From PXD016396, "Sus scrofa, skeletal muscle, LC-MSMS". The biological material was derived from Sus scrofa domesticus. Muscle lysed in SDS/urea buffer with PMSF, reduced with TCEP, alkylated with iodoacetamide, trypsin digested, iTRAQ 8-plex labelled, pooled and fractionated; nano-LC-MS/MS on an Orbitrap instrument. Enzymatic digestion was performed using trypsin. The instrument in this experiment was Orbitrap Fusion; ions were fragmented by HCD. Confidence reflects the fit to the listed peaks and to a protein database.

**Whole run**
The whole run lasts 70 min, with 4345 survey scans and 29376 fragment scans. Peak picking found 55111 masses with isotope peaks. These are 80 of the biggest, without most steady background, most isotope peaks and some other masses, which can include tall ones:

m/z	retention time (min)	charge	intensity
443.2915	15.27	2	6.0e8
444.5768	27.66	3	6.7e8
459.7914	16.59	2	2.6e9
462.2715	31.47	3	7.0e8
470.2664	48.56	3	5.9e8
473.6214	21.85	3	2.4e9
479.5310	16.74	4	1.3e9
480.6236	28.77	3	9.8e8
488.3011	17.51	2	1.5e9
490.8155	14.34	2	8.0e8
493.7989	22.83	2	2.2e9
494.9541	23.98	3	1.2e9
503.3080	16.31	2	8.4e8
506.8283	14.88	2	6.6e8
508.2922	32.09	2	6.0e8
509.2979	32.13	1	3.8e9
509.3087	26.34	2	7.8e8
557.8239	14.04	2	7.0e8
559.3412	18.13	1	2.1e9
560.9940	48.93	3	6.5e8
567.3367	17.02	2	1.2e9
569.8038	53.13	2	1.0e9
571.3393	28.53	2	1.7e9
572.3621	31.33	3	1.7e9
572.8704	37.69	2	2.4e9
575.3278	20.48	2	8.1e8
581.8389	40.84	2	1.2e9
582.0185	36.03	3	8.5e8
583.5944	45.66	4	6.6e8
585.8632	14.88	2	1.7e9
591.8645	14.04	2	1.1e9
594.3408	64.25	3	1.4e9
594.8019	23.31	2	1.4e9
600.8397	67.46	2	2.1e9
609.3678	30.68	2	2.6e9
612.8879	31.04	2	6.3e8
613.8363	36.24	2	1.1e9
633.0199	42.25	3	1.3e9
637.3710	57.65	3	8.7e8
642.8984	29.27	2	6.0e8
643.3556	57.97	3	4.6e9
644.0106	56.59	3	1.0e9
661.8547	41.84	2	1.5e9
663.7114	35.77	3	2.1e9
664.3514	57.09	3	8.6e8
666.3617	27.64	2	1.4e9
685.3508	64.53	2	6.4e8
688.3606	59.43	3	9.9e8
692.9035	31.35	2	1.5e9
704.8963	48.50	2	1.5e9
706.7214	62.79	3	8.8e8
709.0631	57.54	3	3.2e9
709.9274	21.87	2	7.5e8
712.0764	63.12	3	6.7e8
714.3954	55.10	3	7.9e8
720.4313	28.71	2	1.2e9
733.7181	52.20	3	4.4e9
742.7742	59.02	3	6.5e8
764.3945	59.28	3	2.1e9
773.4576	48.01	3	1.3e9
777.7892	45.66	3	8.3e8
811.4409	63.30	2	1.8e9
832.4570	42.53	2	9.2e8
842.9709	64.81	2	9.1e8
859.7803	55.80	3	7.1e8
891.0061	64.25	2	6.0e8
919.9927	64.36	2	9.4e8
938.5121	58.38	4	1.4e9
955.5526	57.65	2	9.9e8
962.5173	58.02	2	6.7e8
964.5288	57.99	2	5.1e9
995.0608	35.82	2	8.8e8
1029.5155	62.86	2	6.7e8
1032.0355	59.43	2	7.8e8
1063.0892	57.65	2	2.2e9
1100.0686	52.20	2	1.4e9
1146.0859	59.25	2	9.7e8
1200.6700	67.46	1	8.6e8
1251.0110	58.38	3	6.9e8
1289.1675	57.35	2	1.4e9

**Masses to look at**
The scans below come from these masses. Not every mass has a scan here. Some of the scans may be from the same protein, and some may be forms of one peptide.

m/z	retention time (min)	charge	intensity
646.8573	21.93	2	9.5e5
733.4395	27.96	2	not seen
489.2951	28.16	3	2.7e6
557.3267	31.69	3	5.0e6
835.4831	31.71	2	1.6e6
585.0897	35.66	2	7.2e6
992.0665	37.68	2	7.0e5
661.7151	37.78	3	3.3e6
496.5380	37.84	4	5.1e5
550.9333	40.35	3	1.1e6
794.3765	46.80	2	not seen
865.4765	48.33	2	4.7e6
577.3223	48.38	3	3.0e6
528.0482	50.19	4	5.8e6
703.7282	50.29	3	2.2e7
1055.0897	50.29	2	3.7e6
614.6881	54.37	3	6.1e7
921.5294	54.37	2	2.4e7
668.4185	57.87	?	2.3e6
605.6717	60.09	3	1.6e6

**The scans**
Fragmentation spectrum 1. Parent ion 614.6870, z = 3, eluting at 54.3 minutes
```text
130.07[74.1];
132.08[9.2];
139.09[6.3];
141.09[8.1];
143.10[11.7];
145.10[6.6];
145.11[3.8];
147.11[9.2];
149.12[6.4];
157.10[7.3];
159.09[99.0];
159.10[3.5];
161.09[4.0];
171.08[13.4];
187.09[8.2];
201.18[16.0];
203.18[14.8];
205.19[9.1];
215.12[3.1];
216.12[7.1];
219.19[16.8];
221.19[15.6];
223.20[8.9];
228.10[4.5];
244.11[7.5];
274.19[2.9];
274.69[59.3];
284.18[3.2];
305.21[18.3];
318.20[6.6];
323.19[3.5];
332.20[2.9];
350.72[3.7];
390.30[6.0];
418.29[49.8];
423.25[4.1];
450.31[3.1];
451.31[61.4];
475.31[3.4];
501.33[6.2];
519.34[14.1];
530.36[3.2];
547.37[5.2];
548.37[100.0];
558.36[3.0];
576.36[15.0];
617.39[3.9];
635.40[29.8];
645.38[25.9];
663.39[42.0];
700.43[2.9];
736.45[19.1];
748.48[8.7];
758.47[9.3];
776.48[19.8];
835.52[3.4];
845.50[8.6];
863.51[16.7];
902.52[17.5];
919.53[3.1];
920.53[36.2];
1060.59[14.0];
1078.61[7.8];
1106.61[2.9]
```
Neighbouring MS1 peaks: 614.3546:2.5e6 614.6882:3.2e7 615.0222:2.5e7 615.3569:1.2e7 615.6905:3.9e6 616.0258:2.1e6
Call: (+304.21)-LTGSLSGWTSPK(+304.21)
Chance of being right: 99%
Competing matches: none
Annotated peaks: y2 = 548.37, imm. W = 159.09, y1 = 451.31, y2 2+ = 274.69, b1 = 418.29, b4 = 663.39, b7 = 920.53, y3 = 635.40, b4-H2O = 645.38, b5 = 776.48, y4 = 736.45, b7-H2O = 902.52, b6 = 863.51, b3 = 576.36, b2 = 519.34, b5-H2O = 758.47, a5 = 748.48, b6-H2O = 845.50, a8 = 1078.61, int. GW = 244.11, y3 2+ = 318.20, b2-H2O = 501.33, a1 = 390.30, y3-H2O = 617.39, a6 = 835.52, y2-H2O = 530.36, b3-H2O = 558.36, b8 = 1106.61

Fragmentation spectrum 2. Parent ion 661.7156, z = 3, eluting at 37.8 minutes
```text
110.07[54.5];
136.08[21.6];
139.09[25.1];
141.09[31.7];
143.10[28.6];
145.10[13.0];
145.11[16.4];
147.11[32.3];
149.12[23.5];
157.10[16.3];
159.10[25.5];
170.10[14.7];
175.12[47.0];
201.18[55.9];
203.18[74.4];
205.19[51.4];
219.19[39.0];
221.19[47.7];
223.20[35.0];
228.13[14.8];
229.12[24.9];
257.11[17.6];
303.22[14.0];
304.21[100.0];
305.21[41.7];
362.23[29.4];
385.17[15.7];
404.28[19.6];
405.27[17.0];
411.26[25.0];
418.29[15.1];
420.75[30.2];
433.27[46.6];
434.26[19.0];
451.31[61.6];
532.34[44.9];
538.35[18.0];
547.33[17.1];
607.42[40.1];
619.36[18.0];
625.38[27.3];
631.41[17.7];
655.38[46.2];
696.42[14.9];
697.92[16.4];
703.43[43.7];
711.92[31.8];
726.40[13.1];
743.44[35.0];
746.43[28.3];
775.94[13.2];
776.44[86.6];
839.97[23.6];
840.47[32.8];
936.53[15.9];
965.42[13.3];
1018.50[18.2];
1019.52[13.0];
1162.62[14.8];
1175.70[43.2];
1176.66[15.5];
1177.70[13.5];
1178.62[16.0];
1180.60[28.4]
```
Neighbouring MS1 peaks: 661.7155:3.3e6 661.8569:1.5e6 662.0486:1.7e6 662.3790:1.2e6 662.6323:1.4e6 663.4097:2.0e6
Call: (+304.21)-GAVVDTSLDVDK(+304.21)R
Chance of being right: 99%
Competing matches: none
Annotated peaks: y2 2+ = 304.21, y1 = 175.12, b2 = 433.27, b3 = 532.34, whole tag = 305.21, y2 = 607.42, b1 = 362.23, b5 = 746.43, y4 2+ = 411.26, y8 2+ = 619.36, b4 = 631.41, a2 = 405.27, y5 = 936.53, b9 = 1162.62, y11 2+ = 775.94, y10 2+ = 726.40

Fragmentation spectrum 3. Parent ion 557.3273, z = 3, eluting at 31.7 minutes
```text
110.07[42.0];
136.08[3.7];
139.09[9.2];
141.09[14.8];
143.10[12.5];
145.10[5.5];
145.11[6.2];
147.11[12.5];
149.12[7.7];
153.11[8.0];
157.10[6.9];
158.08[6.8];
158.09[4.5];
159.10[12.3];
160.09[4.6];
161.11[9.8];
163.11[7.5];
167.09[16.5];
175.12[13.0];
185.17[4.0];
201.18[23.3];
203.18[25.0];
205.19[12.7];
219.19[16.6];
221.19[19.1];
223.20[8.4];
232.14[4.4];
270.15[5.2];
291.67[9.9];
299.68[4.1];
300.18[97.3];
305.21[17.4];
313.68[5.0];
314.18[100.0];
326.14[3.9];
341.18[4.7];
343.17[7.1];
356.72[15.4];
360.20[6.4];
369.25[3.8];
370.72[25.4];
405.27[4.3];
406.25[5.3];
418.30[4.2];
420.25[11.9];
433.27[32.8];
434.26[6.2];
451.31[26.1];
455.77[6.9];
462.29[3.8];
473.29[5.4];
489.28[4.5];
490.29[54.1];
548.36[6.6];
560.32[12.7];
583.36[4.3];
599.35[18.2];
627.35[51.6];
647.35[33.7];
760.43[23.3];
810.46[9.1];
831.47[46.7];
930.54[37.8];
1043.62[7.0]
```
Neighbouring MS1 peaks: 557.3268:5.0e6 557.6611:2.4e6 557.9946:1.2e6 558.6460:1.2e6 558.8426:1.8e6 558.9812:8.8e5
Call: (+304.21)-QGHIVAISSIQGR
Chance of being right: 99%
Competing matches: none
Annotated peaks: b3 2+ = 314.18, b2 = 490.29, b3 = 627.35, y8 = 831.47, imm. H = 110.07, y9 = 930.54, y6 = 647.35, b1 = 433.27, b4 2+ = 370.72, y7 = 760.43, b9 2+ = 599.35, y1 = 175.12, y5 = 560.32, b5 2+ = 420.25, y3-NH3 = 343.17, y10 = 1043.62, b6 2+ = 455.77, y3 = 360.20, y4 = 473.29, y1-NH3 = 158.09, y2 = 232.14, a1 = 405.27, a2 = 462.29

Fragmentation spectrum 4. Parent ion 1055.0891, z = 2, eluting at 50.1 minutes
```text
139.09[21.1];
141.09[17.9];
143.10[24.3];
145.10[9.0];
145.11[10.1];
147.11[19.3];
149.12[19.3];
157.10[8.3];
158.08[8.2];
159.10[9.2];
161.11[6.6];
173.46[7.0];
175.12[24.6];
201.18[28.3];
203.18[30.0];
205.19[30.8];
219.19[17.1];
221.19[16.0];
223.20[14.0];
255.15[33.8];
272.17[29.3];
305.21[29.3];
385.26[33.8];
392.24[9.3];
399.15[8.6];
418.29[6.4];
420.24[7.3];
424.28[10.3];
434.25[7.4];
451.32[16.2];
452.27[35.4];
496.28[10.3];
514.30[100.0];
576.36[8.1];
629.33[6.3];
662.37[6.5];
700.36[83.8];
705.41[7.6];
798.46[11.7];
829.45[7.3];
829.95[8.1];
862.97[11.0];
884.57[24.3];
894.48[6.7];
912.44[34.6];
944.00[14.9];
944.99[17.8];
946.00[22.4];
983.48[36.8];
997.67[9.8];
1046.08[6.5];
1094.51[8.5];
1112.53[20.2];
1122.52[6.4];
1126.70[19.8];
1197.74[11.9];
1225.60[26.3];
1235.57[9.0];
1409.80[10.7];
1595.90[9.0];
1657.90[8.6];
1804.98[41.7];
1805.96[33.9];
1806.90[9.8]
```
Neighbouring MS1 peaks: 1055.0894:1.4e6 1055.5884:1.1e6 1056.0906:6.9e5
Call: (+304.21)-FK(+304.21)LEAPDADELPR
Chance of being right: 99%
Competing matches: none
Annotated peaks: y4 = 514.30, y6 = 700.36, y9 = 983.48, b1 = 452.27, y8 = 912.44, y2-NH3 = 255.15, y3 = 385.26, y2 = 272.17, y11 = 1225.60, y1 = 175.12, b2 = 884.57, y10 = 1112.53, b4 = 1126.70, b5 = 1197.74, b9 2+ = 798.46, b10 2+ = 862.97, b7 = 1409.80, y4-H2O = 496.28, a1 = 424.28, b3 = 997.67, b9 = 1595.90, int. PDAD = 399.15, y12 = 1657.90, y10-H2O = 1094.51, y12 2+ isotope = 829.95, b7 2+ = 705.41, y12 2+ = 829.45, prec-H2O 2+ = 1046.08, y5 = 629.33

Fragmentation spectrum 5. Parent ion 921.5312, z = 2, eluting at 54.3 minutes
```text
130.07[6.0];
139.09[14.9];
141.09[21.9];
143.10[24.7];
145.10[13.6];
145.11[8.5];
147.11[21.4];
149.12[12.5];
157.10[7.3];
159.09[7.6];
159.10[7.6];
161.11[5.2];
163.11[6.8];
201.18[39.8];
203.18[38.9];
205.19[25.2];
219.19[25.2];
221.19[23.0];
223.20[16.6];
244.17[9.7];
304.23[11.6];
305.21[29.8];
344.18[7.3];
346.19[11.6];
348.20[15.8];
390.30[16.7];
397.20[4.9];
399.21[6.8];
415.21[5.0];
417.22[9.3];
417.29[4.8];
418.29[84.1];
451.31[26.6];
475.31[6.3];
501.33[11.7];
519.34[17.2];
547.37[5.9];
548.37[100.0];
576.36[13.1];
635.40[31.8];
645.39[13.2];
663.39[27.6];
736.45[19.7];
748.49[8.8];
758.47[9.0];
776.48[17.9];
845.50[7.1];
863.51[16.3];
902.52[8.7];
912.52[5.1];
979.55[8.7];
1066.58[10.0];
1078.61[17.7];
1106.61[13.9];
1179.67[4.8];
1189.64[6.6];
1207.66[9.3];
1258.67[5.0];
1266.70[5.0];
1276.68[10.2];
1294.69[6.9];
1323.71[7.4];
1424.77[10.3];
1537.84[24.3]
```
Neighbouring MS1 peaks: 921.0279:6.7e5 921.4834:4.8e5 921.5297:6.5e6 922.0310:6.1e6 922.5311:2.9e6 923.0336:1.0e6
Same neutral mass as scan 1, at another charge and at about the same time. Recurring here: scan 1's b4, b5, b6, b8, y1, y2, y3 and y4.
Call: (+304.21)-LTGSLSGWTSPK(+304.21)
Chance of being right: 99%
Competing matches: none
Annotated peaks: y2 = 548.37, b1 = 418.29, y3 = 635.40, b4 = 663.39, y1 = 451.31, y4 = 736.45, b5 = 776.48, a8 = 1078.61, b2 = 519.34, a1 = 390.30, b6 = 863.51, b8 = 1106.61, b4-H2O = 645.39, b3 = 576.36, b2-H2O = 501.33, y11 = 1424.77, b10-H2O = 1276.68, y7 = 1066.58, b9 = 1207.66, b5-H2O = 758.47, a5 = 748.49, y6 = 979.55, b7-H2O = 902.52, imm. W = 159.09, y10 = 1323.71, b6-H2O = 845.50, b10 = 1294.69, b9-H2O = 1189.64, prec-H2O 2+ = 912.52, y9 = 1266.70, y8 = 1179.67

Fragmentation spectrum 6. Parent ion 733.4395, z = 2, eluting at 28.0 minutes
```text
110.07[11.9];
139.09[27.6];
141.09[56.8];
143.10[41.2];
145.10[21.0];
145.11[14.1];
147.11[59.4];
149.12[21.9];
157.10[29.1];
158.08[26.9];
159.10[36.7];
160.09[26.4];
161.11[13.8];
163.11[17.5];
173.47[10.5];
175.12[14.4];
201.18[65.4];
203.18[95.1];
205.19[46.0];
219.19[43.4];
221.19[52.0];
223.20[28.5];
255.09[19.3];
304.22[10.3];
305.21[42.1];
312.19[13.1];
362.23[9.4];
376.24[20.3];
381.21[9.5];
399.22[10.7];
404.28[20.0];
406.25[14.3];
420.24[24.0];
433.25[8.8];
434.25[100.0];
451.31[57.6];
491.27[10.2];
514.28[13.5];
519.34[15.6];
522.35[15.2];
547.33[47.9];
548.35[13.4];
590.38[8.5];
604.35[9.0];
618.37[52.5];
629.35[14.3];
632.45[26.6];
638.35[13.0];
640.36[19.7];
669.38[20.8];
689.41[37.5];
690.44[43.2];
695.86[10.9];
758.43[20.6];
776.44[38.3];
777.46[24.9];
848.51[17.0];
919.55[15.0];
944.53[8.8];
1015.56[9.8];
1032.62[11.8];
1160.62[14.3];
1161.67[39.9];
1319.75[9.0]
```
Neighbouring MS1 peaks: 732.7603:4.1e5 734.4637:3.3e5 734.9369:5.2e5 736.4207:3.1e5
Call: (+304.21)-ELAASPAAK(+304.21)
Chance of being right: 99%
Competing matches: none
Annotated peaks: b1 = 434.25, y1 = 451.31, b3 = 618.37, b2 = 547.33, y4 = 690.44, whole tag = 305.21, b5 = 776.44, b4 = 689.41, y5 = 777.46, b5-H2O = 758.43, y6 = 848.51, a2 = 519.34, y2 = 522.35, y7 = 919.55, a1 = 406.25, y8 = 1032.62, b8 = 1015.56, b7 = 944.53, a3 = 590.38

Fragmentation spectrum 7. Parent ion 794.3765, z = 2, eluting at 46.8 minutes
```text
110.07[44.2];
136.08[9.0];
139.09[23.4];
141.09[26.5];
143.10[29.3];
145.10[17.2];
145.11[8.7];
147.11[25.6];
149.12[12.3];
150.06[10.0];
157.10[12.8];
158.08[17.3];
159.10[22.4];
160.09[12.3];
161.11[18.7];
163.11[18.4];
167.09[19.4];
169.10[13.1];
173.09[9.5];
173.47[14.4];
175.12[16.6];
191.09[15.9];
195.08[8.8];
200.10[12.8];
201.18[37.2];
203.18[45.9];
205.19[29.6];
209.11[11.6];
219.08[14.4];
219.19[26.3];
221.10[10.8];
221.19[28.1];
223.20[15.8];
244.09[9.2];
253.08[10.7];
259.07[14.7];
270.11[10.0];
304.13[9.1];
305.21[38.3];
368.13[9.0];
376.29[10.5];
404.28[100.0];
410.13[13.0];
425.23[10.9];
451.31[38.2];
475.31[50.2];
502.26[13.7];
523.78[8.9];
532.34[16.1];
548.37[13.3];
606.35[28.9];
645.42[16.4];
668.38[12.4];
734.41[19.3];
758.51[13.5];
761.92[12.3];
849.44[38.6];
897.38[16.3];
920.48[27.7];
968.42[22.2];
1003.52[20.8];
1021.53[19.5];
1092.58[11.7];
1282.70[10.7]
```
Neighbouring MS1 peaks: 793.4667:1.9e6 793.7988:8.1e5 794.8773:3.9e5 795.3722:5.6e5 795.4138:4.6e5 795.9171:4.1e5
Call: (+304.21)-VAMQDATAQM(+15.99)AM
Chance of being right: 99%
Competing matches: none
Annotated peaks: b1 = 404.28, b2 = 475.31, b5 = 849.44, b3 = 606.35, b6 = 920.48, b7-H2O = 1003.52, b7 = 1021.53, b4 = 734.41, b8 = 1092.58, y2 = 221.10, a1 = 376.29, y1 = 150.06, y3-CH4SO = 304.13, y3 = 368.13

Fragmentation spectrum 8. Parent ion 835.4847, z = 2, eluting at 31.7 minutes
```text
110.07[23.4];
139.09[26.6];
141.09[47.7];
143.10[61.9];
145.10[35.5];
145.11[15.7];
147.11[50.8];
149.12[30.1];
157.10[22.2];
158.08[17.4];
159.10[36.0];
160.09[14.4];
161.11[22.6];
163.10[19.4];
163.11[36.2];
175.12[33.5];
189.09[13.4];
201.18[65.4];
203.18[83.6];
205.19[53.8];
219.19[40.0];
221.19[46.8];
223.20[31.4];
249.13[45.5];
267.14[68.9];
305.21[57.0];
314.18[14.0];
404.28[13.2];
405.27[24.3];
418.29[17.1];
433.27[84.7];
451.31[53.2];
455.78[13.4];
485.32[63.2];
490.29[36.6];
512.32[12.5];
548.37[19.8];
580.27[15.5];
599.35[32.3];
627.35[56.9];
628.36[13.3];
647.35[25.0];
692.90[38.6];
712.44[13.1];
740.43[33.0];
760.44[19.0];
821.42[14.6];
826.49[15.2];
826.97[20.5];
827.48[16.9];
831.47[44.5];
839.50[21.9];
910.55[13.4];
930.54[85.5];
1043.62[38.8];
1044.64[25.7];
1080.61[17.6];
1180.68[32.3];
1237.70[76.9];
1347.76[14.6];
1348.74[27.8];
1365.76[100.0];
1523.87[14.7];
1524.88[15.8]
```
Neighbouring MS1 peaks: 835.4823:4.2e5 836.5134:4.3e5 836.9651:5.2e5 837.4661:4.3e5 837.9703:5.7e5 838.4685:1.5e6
The same neutral mass as scan 3, in a different charge state and at about the same time. The peaks in common include scan 3's b6 2+, b9 2+, y1, y6, y7, y8, y9 and y10.
Call: (+304.21)-QGHIVAISSIQGR
Chance of being right: 99%
Competing matches: none
Annotated peaks: y9 = 930.54, b1 = 433.27, y12 = 1237.70, b3 = 627.35, y8 = 831.47, y10 = 1043.62, b2 = 490.29, y1 = 175.12, b4 = 740.43, b9 2+ = 599.35, y11 = 1180.68, y6 = 647.35, a1 = 405.27, imm. H = 110.07, b5 = 839.50, prec-NH3 2+ = 826.97, y7 = 760.44, prec-H2O 2+ = 826.49, b6 2+ = 455.78, b6 = 910.55, a4 = 712.44, b7 2+ = 512.32

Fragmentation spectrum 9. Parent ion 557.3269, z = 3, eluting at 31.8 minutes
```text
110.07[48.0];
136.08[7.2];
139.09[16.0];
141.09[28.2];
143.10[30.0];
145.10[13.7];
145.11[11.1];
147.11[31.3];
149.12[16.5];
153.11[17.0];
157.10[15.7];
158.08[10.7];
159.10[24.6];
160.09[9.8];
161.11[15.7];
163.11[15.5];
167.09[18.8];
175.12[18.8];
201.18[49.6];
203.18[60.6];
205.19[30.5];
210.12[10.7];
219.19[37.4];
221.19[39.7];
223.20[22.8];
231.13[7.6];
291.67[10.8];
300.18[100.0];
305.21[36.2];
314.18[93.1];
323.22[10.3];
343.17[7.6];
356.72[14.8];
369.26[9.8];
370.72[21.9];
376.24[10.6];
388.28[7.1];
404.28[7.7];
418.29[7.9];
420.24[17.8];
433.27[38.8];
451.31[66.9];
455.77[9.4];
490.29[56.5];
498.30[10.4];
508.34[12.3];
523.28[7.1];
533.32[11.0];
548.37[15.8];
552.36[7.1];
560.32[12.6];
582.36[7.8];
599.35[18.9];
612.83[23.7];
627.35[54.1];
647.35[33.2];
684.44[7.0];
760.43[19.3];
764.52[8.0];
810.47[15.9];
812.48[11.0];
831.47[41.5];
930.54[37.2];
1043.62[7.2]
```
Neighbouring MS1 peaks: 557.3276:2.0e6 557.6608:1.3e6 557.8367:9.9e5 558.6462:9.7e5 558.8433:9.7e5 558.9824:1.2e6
Same precursor as scan 3 and at about the same time. Recurring here: that scan's b9 2+, y1, y5, y6, y7, y8, y9 and y10.
Call: (+304.21)-QGHIVAISSIQGR
Chance of being right: 99%
Competing matches: none
Annotated peaks: b3 2+ = 314.18, b2 = 490.29, b3 = 627.35, imm. H = 110.07, y8 = 831.47, b1 = 433.27, y9 = 930.54, y6 = 647.35, b4 2+ = 370.72, y7 = 760.43, b9 2+ = 599.35, y1 = 175.12, y5 = 560.32, b6 2+ = 455.77, y3-NH3 = 343.17, y10 = 1043.62

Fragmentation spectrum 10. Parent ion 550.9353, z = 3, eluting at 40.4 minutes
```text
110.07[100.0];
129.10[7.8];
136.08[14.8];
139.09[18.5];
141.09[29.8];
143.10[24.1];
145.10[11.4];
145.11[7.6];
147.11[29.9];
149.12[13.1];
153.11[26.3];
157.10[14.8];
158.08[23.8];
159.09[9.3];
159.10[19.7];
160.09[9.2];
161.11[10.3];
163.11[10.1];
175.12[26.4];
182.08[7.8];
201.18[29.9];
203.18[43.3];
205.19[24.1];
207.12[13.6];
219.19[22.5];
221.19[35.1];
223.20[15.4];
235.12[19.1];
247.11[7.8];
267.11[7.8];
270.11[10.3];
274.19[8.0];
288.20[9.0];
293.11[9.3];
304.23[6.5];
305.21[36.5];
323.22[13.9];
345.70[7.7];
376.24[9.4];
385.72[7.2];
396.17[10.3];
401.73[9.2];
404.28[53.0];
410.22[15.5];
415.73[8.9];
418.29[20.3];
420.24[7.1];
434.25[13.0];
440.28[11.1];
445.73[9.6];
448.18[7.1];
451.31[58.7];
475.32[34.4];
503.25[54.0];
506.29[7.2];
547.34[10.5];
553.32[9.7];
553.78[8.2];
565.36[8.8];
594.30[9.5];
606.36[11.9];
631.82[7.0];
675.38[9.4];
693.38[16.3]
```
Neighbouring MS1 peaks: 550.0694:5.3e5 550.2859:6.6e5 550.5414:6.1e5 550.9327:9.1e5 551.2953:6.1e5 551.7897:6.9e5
Call: (+304.21)-VAMSHFEPHEY
Chance of being right: 99%
Competing matches: none
Annotated peaks: imm. H = 110.07, b1 = 404.28, b2 = 475.32, b4 = 693.38, imm. Y = 136.08, b3 = 606.36, b4-H2O = 675.38, y2-H2O = 293.11, b5 2+ = 415.73, b7 2+ = 553.78, y1 = 182.08, y3 = 448.18

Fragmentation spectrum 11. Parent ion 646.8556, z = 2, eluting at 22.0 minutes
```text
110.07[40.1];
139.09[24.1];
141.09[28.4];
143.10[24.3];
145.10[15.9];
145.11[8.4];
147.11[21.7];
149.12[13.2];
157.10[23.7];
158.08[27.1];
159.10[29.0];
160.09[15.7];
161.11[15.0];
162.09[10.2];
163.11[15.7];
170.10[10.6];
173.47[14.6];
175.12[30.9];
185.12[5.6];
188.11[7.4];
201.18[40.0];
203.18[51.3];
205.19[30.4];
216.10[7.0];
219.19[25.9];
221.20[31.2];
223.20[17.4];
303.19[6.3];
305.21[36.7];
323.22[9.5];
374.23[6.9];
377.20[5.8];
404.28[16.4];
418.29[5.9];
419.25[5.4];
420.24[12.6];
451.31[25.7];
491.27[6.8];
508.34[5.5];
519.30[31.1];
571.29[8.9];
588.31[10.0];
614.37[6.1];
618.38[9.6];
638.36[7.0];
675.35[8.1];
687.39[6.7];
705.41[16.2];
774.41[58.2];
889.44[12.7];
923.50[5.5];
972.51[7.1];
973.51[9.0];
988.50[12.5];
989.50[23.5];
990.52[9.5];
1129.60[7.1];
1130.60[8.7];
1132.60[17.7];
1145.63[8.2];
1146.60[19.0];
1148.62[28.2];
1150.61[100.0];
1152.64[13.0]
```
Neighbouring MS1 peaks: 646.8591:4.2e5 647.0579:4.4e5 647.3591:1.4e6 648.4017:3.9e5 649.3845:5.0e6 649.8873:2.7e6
Call: (+304.21)-VDVSPTSQR
Chance of being right: 99%
Competing matches: none
Annotated peaks: y7 = 774.41, b2 = 519.30, y1 = 175.12, b1 = 404.28, b4 = 705.41, y8 = 889.44, y5 = 588.31, b3 = 618.38, y5-NH3 = 571.29, b4-H2O = 687.39

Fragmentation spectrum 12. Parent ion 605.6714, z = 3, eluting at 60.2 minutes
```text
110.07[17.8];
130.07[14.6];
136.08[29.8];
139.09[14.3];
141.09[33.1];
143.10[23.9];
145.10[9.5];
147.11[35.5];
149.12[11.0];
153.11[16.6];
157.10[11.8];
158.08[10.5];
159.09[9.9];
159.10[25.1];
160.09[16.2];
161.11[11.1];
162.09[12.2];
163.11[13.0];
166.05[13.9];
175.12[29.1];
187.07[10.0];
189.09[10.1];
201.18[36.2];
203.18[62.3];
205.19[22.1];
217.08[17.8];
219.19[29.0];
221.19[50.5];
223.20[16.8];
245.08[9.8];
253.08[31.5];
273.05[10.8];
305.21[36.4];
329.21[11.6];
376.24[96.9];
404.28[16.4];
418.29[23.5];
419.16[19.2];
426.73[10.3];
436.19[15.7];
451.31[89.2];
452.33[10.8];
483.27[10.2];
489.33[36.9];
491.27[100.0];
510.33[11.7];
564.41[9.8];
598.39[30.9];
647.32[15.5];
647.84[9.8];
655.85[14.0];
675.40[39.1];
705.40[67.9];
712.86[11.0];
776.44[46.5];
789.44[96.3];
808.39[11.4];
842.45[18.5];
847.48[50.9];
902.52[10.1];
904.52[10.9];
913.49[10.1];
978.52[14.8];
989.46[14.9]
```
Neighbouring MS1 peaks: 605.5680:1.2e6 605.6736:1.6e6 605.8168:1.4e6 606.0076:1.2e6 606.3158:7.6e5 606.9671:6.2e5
Call: (+304.21)-ADIANLADEFK(+304.21)
Chance of being right: 99%
Competing matches: none
Annotated peaks: b2 = 491.27, b1 = 376.24, b5 = 789.44, y1 = 451.31, b4 = 675.40, y2 = 598.39, y4 = 842.45, y5 = 913.49, b6 = 902.52

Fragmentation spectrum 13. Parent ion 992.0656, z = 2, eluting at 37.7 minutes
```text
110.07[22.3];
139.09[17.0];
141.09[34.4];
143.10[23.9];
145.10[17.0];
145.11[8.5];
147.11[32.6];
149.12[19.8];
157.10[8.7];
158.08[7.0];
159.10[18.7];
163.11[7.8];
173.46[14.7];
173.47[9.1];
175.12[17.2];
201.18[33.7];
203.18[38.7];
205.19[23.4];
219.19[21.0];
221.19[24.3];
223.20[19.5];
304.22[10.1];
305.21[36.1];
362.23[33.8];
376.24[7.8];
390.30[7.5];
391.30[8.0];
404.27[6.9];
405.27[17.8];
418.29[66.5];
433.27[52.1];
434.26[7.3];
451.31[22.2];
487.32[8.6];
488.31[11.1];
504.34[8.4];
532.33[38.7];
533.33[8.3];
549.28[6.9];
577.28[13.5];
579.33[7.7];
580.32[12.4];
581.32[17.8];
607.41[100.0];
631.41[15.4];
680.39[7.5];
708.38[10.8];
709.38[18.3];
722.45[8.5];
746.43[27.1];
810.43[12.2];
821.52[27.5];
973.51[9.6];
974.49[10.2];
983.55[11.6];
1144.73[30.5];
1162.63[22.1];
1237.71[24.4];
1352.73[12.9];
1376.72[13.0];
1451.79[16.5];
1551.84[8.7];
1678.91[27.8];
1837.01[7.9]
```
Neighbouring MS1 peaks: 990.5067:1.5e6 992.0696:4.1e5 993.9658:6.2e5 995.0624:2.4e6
Same neutral mass as scan 2, in a different charge state and at about the same time. Shared peaks include that scan's b2, b3, b4, b5, b9, y1 and y2.
Call: (+304.21)-GAVVDTSLDVDK(+304.21)R
Chance of being right: 99%
Competing matches: none
Annotated peaks: y2 = 607.41, b2 = 433.27, b3 = 532.33, y4 = 821.52, b5 = 746.43, y8 = 1237.71, b9 = 1162.63, a2 = 405.27, y1 = 175.12, y10 = 1451.79, b4 = 631.41, b11 = 1376.72, y9 = 1352.73, prec-NH3 2+ = 983.55, y3 = 722.45, a3 = 504.34

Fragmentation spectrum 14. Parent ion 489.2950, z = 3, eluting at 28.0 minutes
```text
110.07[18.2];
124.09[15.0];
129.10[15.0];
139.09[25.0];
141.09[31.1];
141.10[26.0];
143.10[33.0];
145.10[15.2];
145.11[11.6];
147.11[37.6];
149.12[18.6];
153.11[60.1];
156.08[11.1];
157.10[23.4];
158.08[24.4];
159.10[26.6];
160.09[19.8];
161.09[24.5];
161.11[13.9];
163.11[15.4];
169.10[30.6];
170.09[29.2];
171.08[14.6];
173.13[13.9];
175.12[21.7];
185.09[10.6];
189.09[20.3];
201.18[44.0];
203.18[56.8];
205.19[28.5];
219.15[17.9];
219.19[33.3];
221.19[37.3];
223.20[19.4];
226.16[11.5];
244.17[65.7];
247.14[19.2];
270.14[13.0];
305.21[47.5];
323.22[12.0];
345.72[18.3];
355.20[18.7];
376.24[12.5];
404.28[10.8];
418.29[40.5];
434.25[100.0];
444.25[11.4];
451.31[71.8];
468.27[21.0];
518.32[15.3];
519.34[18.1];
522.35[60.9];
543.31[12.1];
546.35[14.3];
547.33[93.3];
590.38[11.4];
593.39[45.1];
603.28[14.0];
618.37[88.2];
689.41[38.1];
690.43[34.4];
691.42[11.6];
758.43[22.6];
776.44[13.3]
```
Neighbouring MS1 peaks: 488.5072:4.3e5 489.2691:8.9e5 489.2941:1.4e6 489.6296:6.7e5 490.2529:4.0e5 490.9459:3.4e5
Same neutral mass as scan 6, in a different charge state and at about the same time. Shared peaks include scan 6's b1, b2, b3, b4, b5, y1 and y2.
Call: (+304.21)-ELAASPAAK(+304.21)
Chance of being right: 99%
Competing matches: none
Annotated peaks: b1 = 434.25, b2 = 547.33, b3 = 618.37, y1 = 451.31, y2 = 522.35, y3 = 593.39, b4 = 689.41, b5-H2O = 758.43, y4 2+ = 345.72, a2 = 519.34, b5 = 776.44, a3 = 590.38

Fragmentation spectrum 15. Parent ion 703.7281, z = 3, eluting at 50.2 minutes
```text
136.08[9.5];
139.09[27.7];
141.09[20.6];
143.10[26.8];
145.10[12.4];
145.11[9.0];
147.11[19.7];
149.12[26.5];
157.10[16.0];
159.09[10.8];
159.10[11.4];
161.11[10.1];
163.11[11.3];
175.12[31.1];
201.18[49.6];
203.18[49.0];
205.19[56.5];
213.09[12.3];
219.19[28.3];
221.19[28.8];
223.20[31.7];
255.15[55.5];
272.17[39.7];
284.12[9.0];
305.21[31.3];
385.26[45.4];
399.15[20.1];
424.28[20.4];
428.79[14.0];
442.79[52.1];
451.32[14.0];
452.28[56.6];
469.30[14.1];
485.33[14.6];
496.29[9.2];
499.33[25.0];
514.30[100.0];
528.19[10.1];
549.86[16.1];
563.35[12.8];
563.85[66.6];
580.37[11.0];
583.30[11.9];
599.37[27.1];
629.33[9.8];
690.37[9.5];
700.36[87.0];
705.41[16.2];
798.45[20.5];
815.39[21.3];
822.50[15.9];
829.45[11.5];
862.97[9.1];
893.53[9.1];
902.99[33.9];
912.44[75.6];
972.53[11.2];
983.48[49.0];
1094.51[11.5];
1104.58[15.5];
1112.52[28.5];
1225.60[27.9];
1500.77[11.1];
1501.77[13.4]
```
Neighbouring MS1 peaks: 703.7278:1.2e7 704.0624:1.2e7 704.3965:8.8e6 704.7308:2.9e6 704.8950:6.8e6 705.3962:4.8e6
Same neutral mass as scan 4, in a different charge state and at about the same time. The peaks in common include scan 4's y4, y5, y6, y8, y9, y10, y11 and y12 2+.
Call: (+304.21)-FK(+304.21)LEAPDADELPR
Chance of being right: 99%
Competing matches: none
Annotated peaks: y4 = 514.30, y6 = 700.36, y8 = 912.44, b4 2+ = 563.85, b1 = 452.28, y2-NH3 = 255.15, b2 2+ = 442.79, y9 = 983.48, y3 = 385.26, y2 = 272.17, y1 = 175.12, y10 = 1112.52, y11 = 1225.60, b5 2+ = 599.37, b3 2+ = 499.33, y7 = 815.39, b9 2+ = 798.45, a1 = 424.28, int. PDAD = 399.15, b7 2+ = 705.41, int. PD = 213.09, y10-H2O = 1094.51, y12 2+ = 829.45, int. PDADE = 528.19, y5 = 629.33, y4-H2O = 496.29, b10 2+ = 862.97, int. APD = 284.12

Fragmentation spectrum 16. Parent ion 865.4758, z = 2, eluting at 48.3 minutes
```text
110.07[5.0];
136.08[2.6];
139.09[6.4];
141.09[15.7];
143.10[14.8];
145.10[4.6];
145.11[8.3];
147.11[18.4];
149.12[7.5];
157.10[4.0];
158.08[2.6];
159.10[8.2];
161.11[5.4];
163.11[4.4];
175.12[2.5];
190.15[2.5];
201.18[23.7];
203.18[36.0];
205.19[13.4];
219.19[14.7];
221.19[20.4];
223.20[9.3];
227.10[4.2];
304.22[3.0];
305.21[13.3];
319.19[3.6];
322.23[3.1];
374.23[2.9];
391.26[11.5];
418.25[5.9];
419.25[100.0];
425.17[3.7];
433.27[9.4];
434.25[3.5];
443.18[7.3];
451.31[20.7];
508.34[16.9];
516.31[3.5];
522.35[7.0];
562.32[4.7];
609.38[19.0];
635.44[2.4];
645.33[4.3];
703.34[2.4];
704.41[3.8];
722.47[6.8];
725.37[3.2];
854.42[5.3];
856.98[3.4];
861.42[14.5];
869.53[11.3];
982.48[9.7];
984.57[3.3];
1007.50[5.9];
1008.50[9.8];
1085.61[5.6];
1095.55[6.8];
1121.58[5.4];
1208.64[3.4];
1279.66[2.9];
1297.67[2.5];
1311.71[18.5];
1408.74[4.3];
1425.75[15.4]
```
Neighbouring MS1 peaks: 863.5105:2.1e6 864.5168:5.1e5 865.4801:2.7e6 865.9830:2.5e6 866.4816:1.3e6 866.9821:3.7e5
Call: (+304.21)-NPETDFLTGK(+304.21)
Chance of being right: 99%
Competing matches: none
Annotated peaks: b1 = 419.25, y1 = 451.31, y3 = 609.38, y9 = 1311.71, y2 = 508.34, b5 = 861.42, a1 = 391.26, y5 = 869.53, b6 = 1008.50, int. PETD = 443.18, y4 = 722.47, y7 = 1085.61, b7 = 1121.58, int. PE = 227.10, b2 = 516.31, prec-NH3 2+ = 856.98, y6 = 984.57, b9 = 1279.66

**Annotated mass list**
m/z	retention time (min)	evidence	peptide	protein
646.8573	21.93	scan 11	(+304.21)-VDVSPTSQR	ACO2
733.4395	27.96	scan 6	(+304.21)-ELAASPAAK(+304.21)	DHRS7B
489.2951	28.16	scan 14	(+304.21)-ELAASPAAK(+304.21)	DHRS7B
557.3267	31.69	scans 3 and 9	(+304.21)-QGHIVAISSIQGR	DHRS7B
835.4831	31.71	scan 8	(+304.21)-QGHIVAISSIQGR	DHRS7B
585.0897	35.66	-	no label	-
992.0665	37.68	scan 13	(+304.21)-GAVVDTSLDVDK(+304.21)R	DHRS7B
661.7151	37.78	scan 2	(+304.21)-GAVVDTSLDVDK(+304.21)R	DHRS7B
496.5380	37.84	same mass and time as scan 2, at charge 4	(+304.21)-GAVVDTSLDVDK(+304.21)R	DHRS7B
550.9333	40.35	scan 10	(+304.21)-VAMSHFEPHEY	ACO2
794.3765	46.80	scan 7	(+304.21)-VAMQDATAQM(+15.99)AM	ACO2
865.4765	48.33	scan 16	(+304.21)-NPETDFLTGK(+304.21)	ACO2
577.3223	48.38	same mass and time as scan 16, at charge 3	(+304.21)-NPETDFLTGK(+304.21)	ACO2
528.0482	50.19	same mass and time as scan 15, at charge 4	(+304.21)-FK(+304.21)LEAPDADELPR	ACO2
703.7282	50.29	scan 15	(+304.21)-FK(+304.21)LEAPDADELPR	ACO2
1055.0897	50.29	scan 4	(+304.21)-FK(+304.21)LEAPDADELPR	ACO2
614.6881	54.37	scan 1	(+304.21)-LTGSLSGWTSPK(+304.21)	ACO2
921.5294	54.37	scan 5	(+304.21)-LTGSLSGWTSPK(+304.21)	ACO2
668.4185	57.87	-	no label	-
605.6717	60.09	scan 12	(+304.21)-ADIANLADEFK(+304.21)	ACO2

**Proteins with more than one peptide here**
- Scans 1, 4, 5, 7, 10, 11, 12, 15 and 16: 7 peptides of Aconitate hydratase, mitochondrial (ACO2, P16276). These scans cover residues 32-42, 96-107, 234-245, 313-323, 508-517, 522-534 and 556-564 of its 781 residues.
- Scans 2, 3, 6, 8, 9, 13 and 14: 3 peptides of Dehydrogenase/reductase SDR family member 7B (DHRS7B, A0A8D0RQB6). These scans cover residues 341-349, 395-407 and 432-444 of its 571 residues.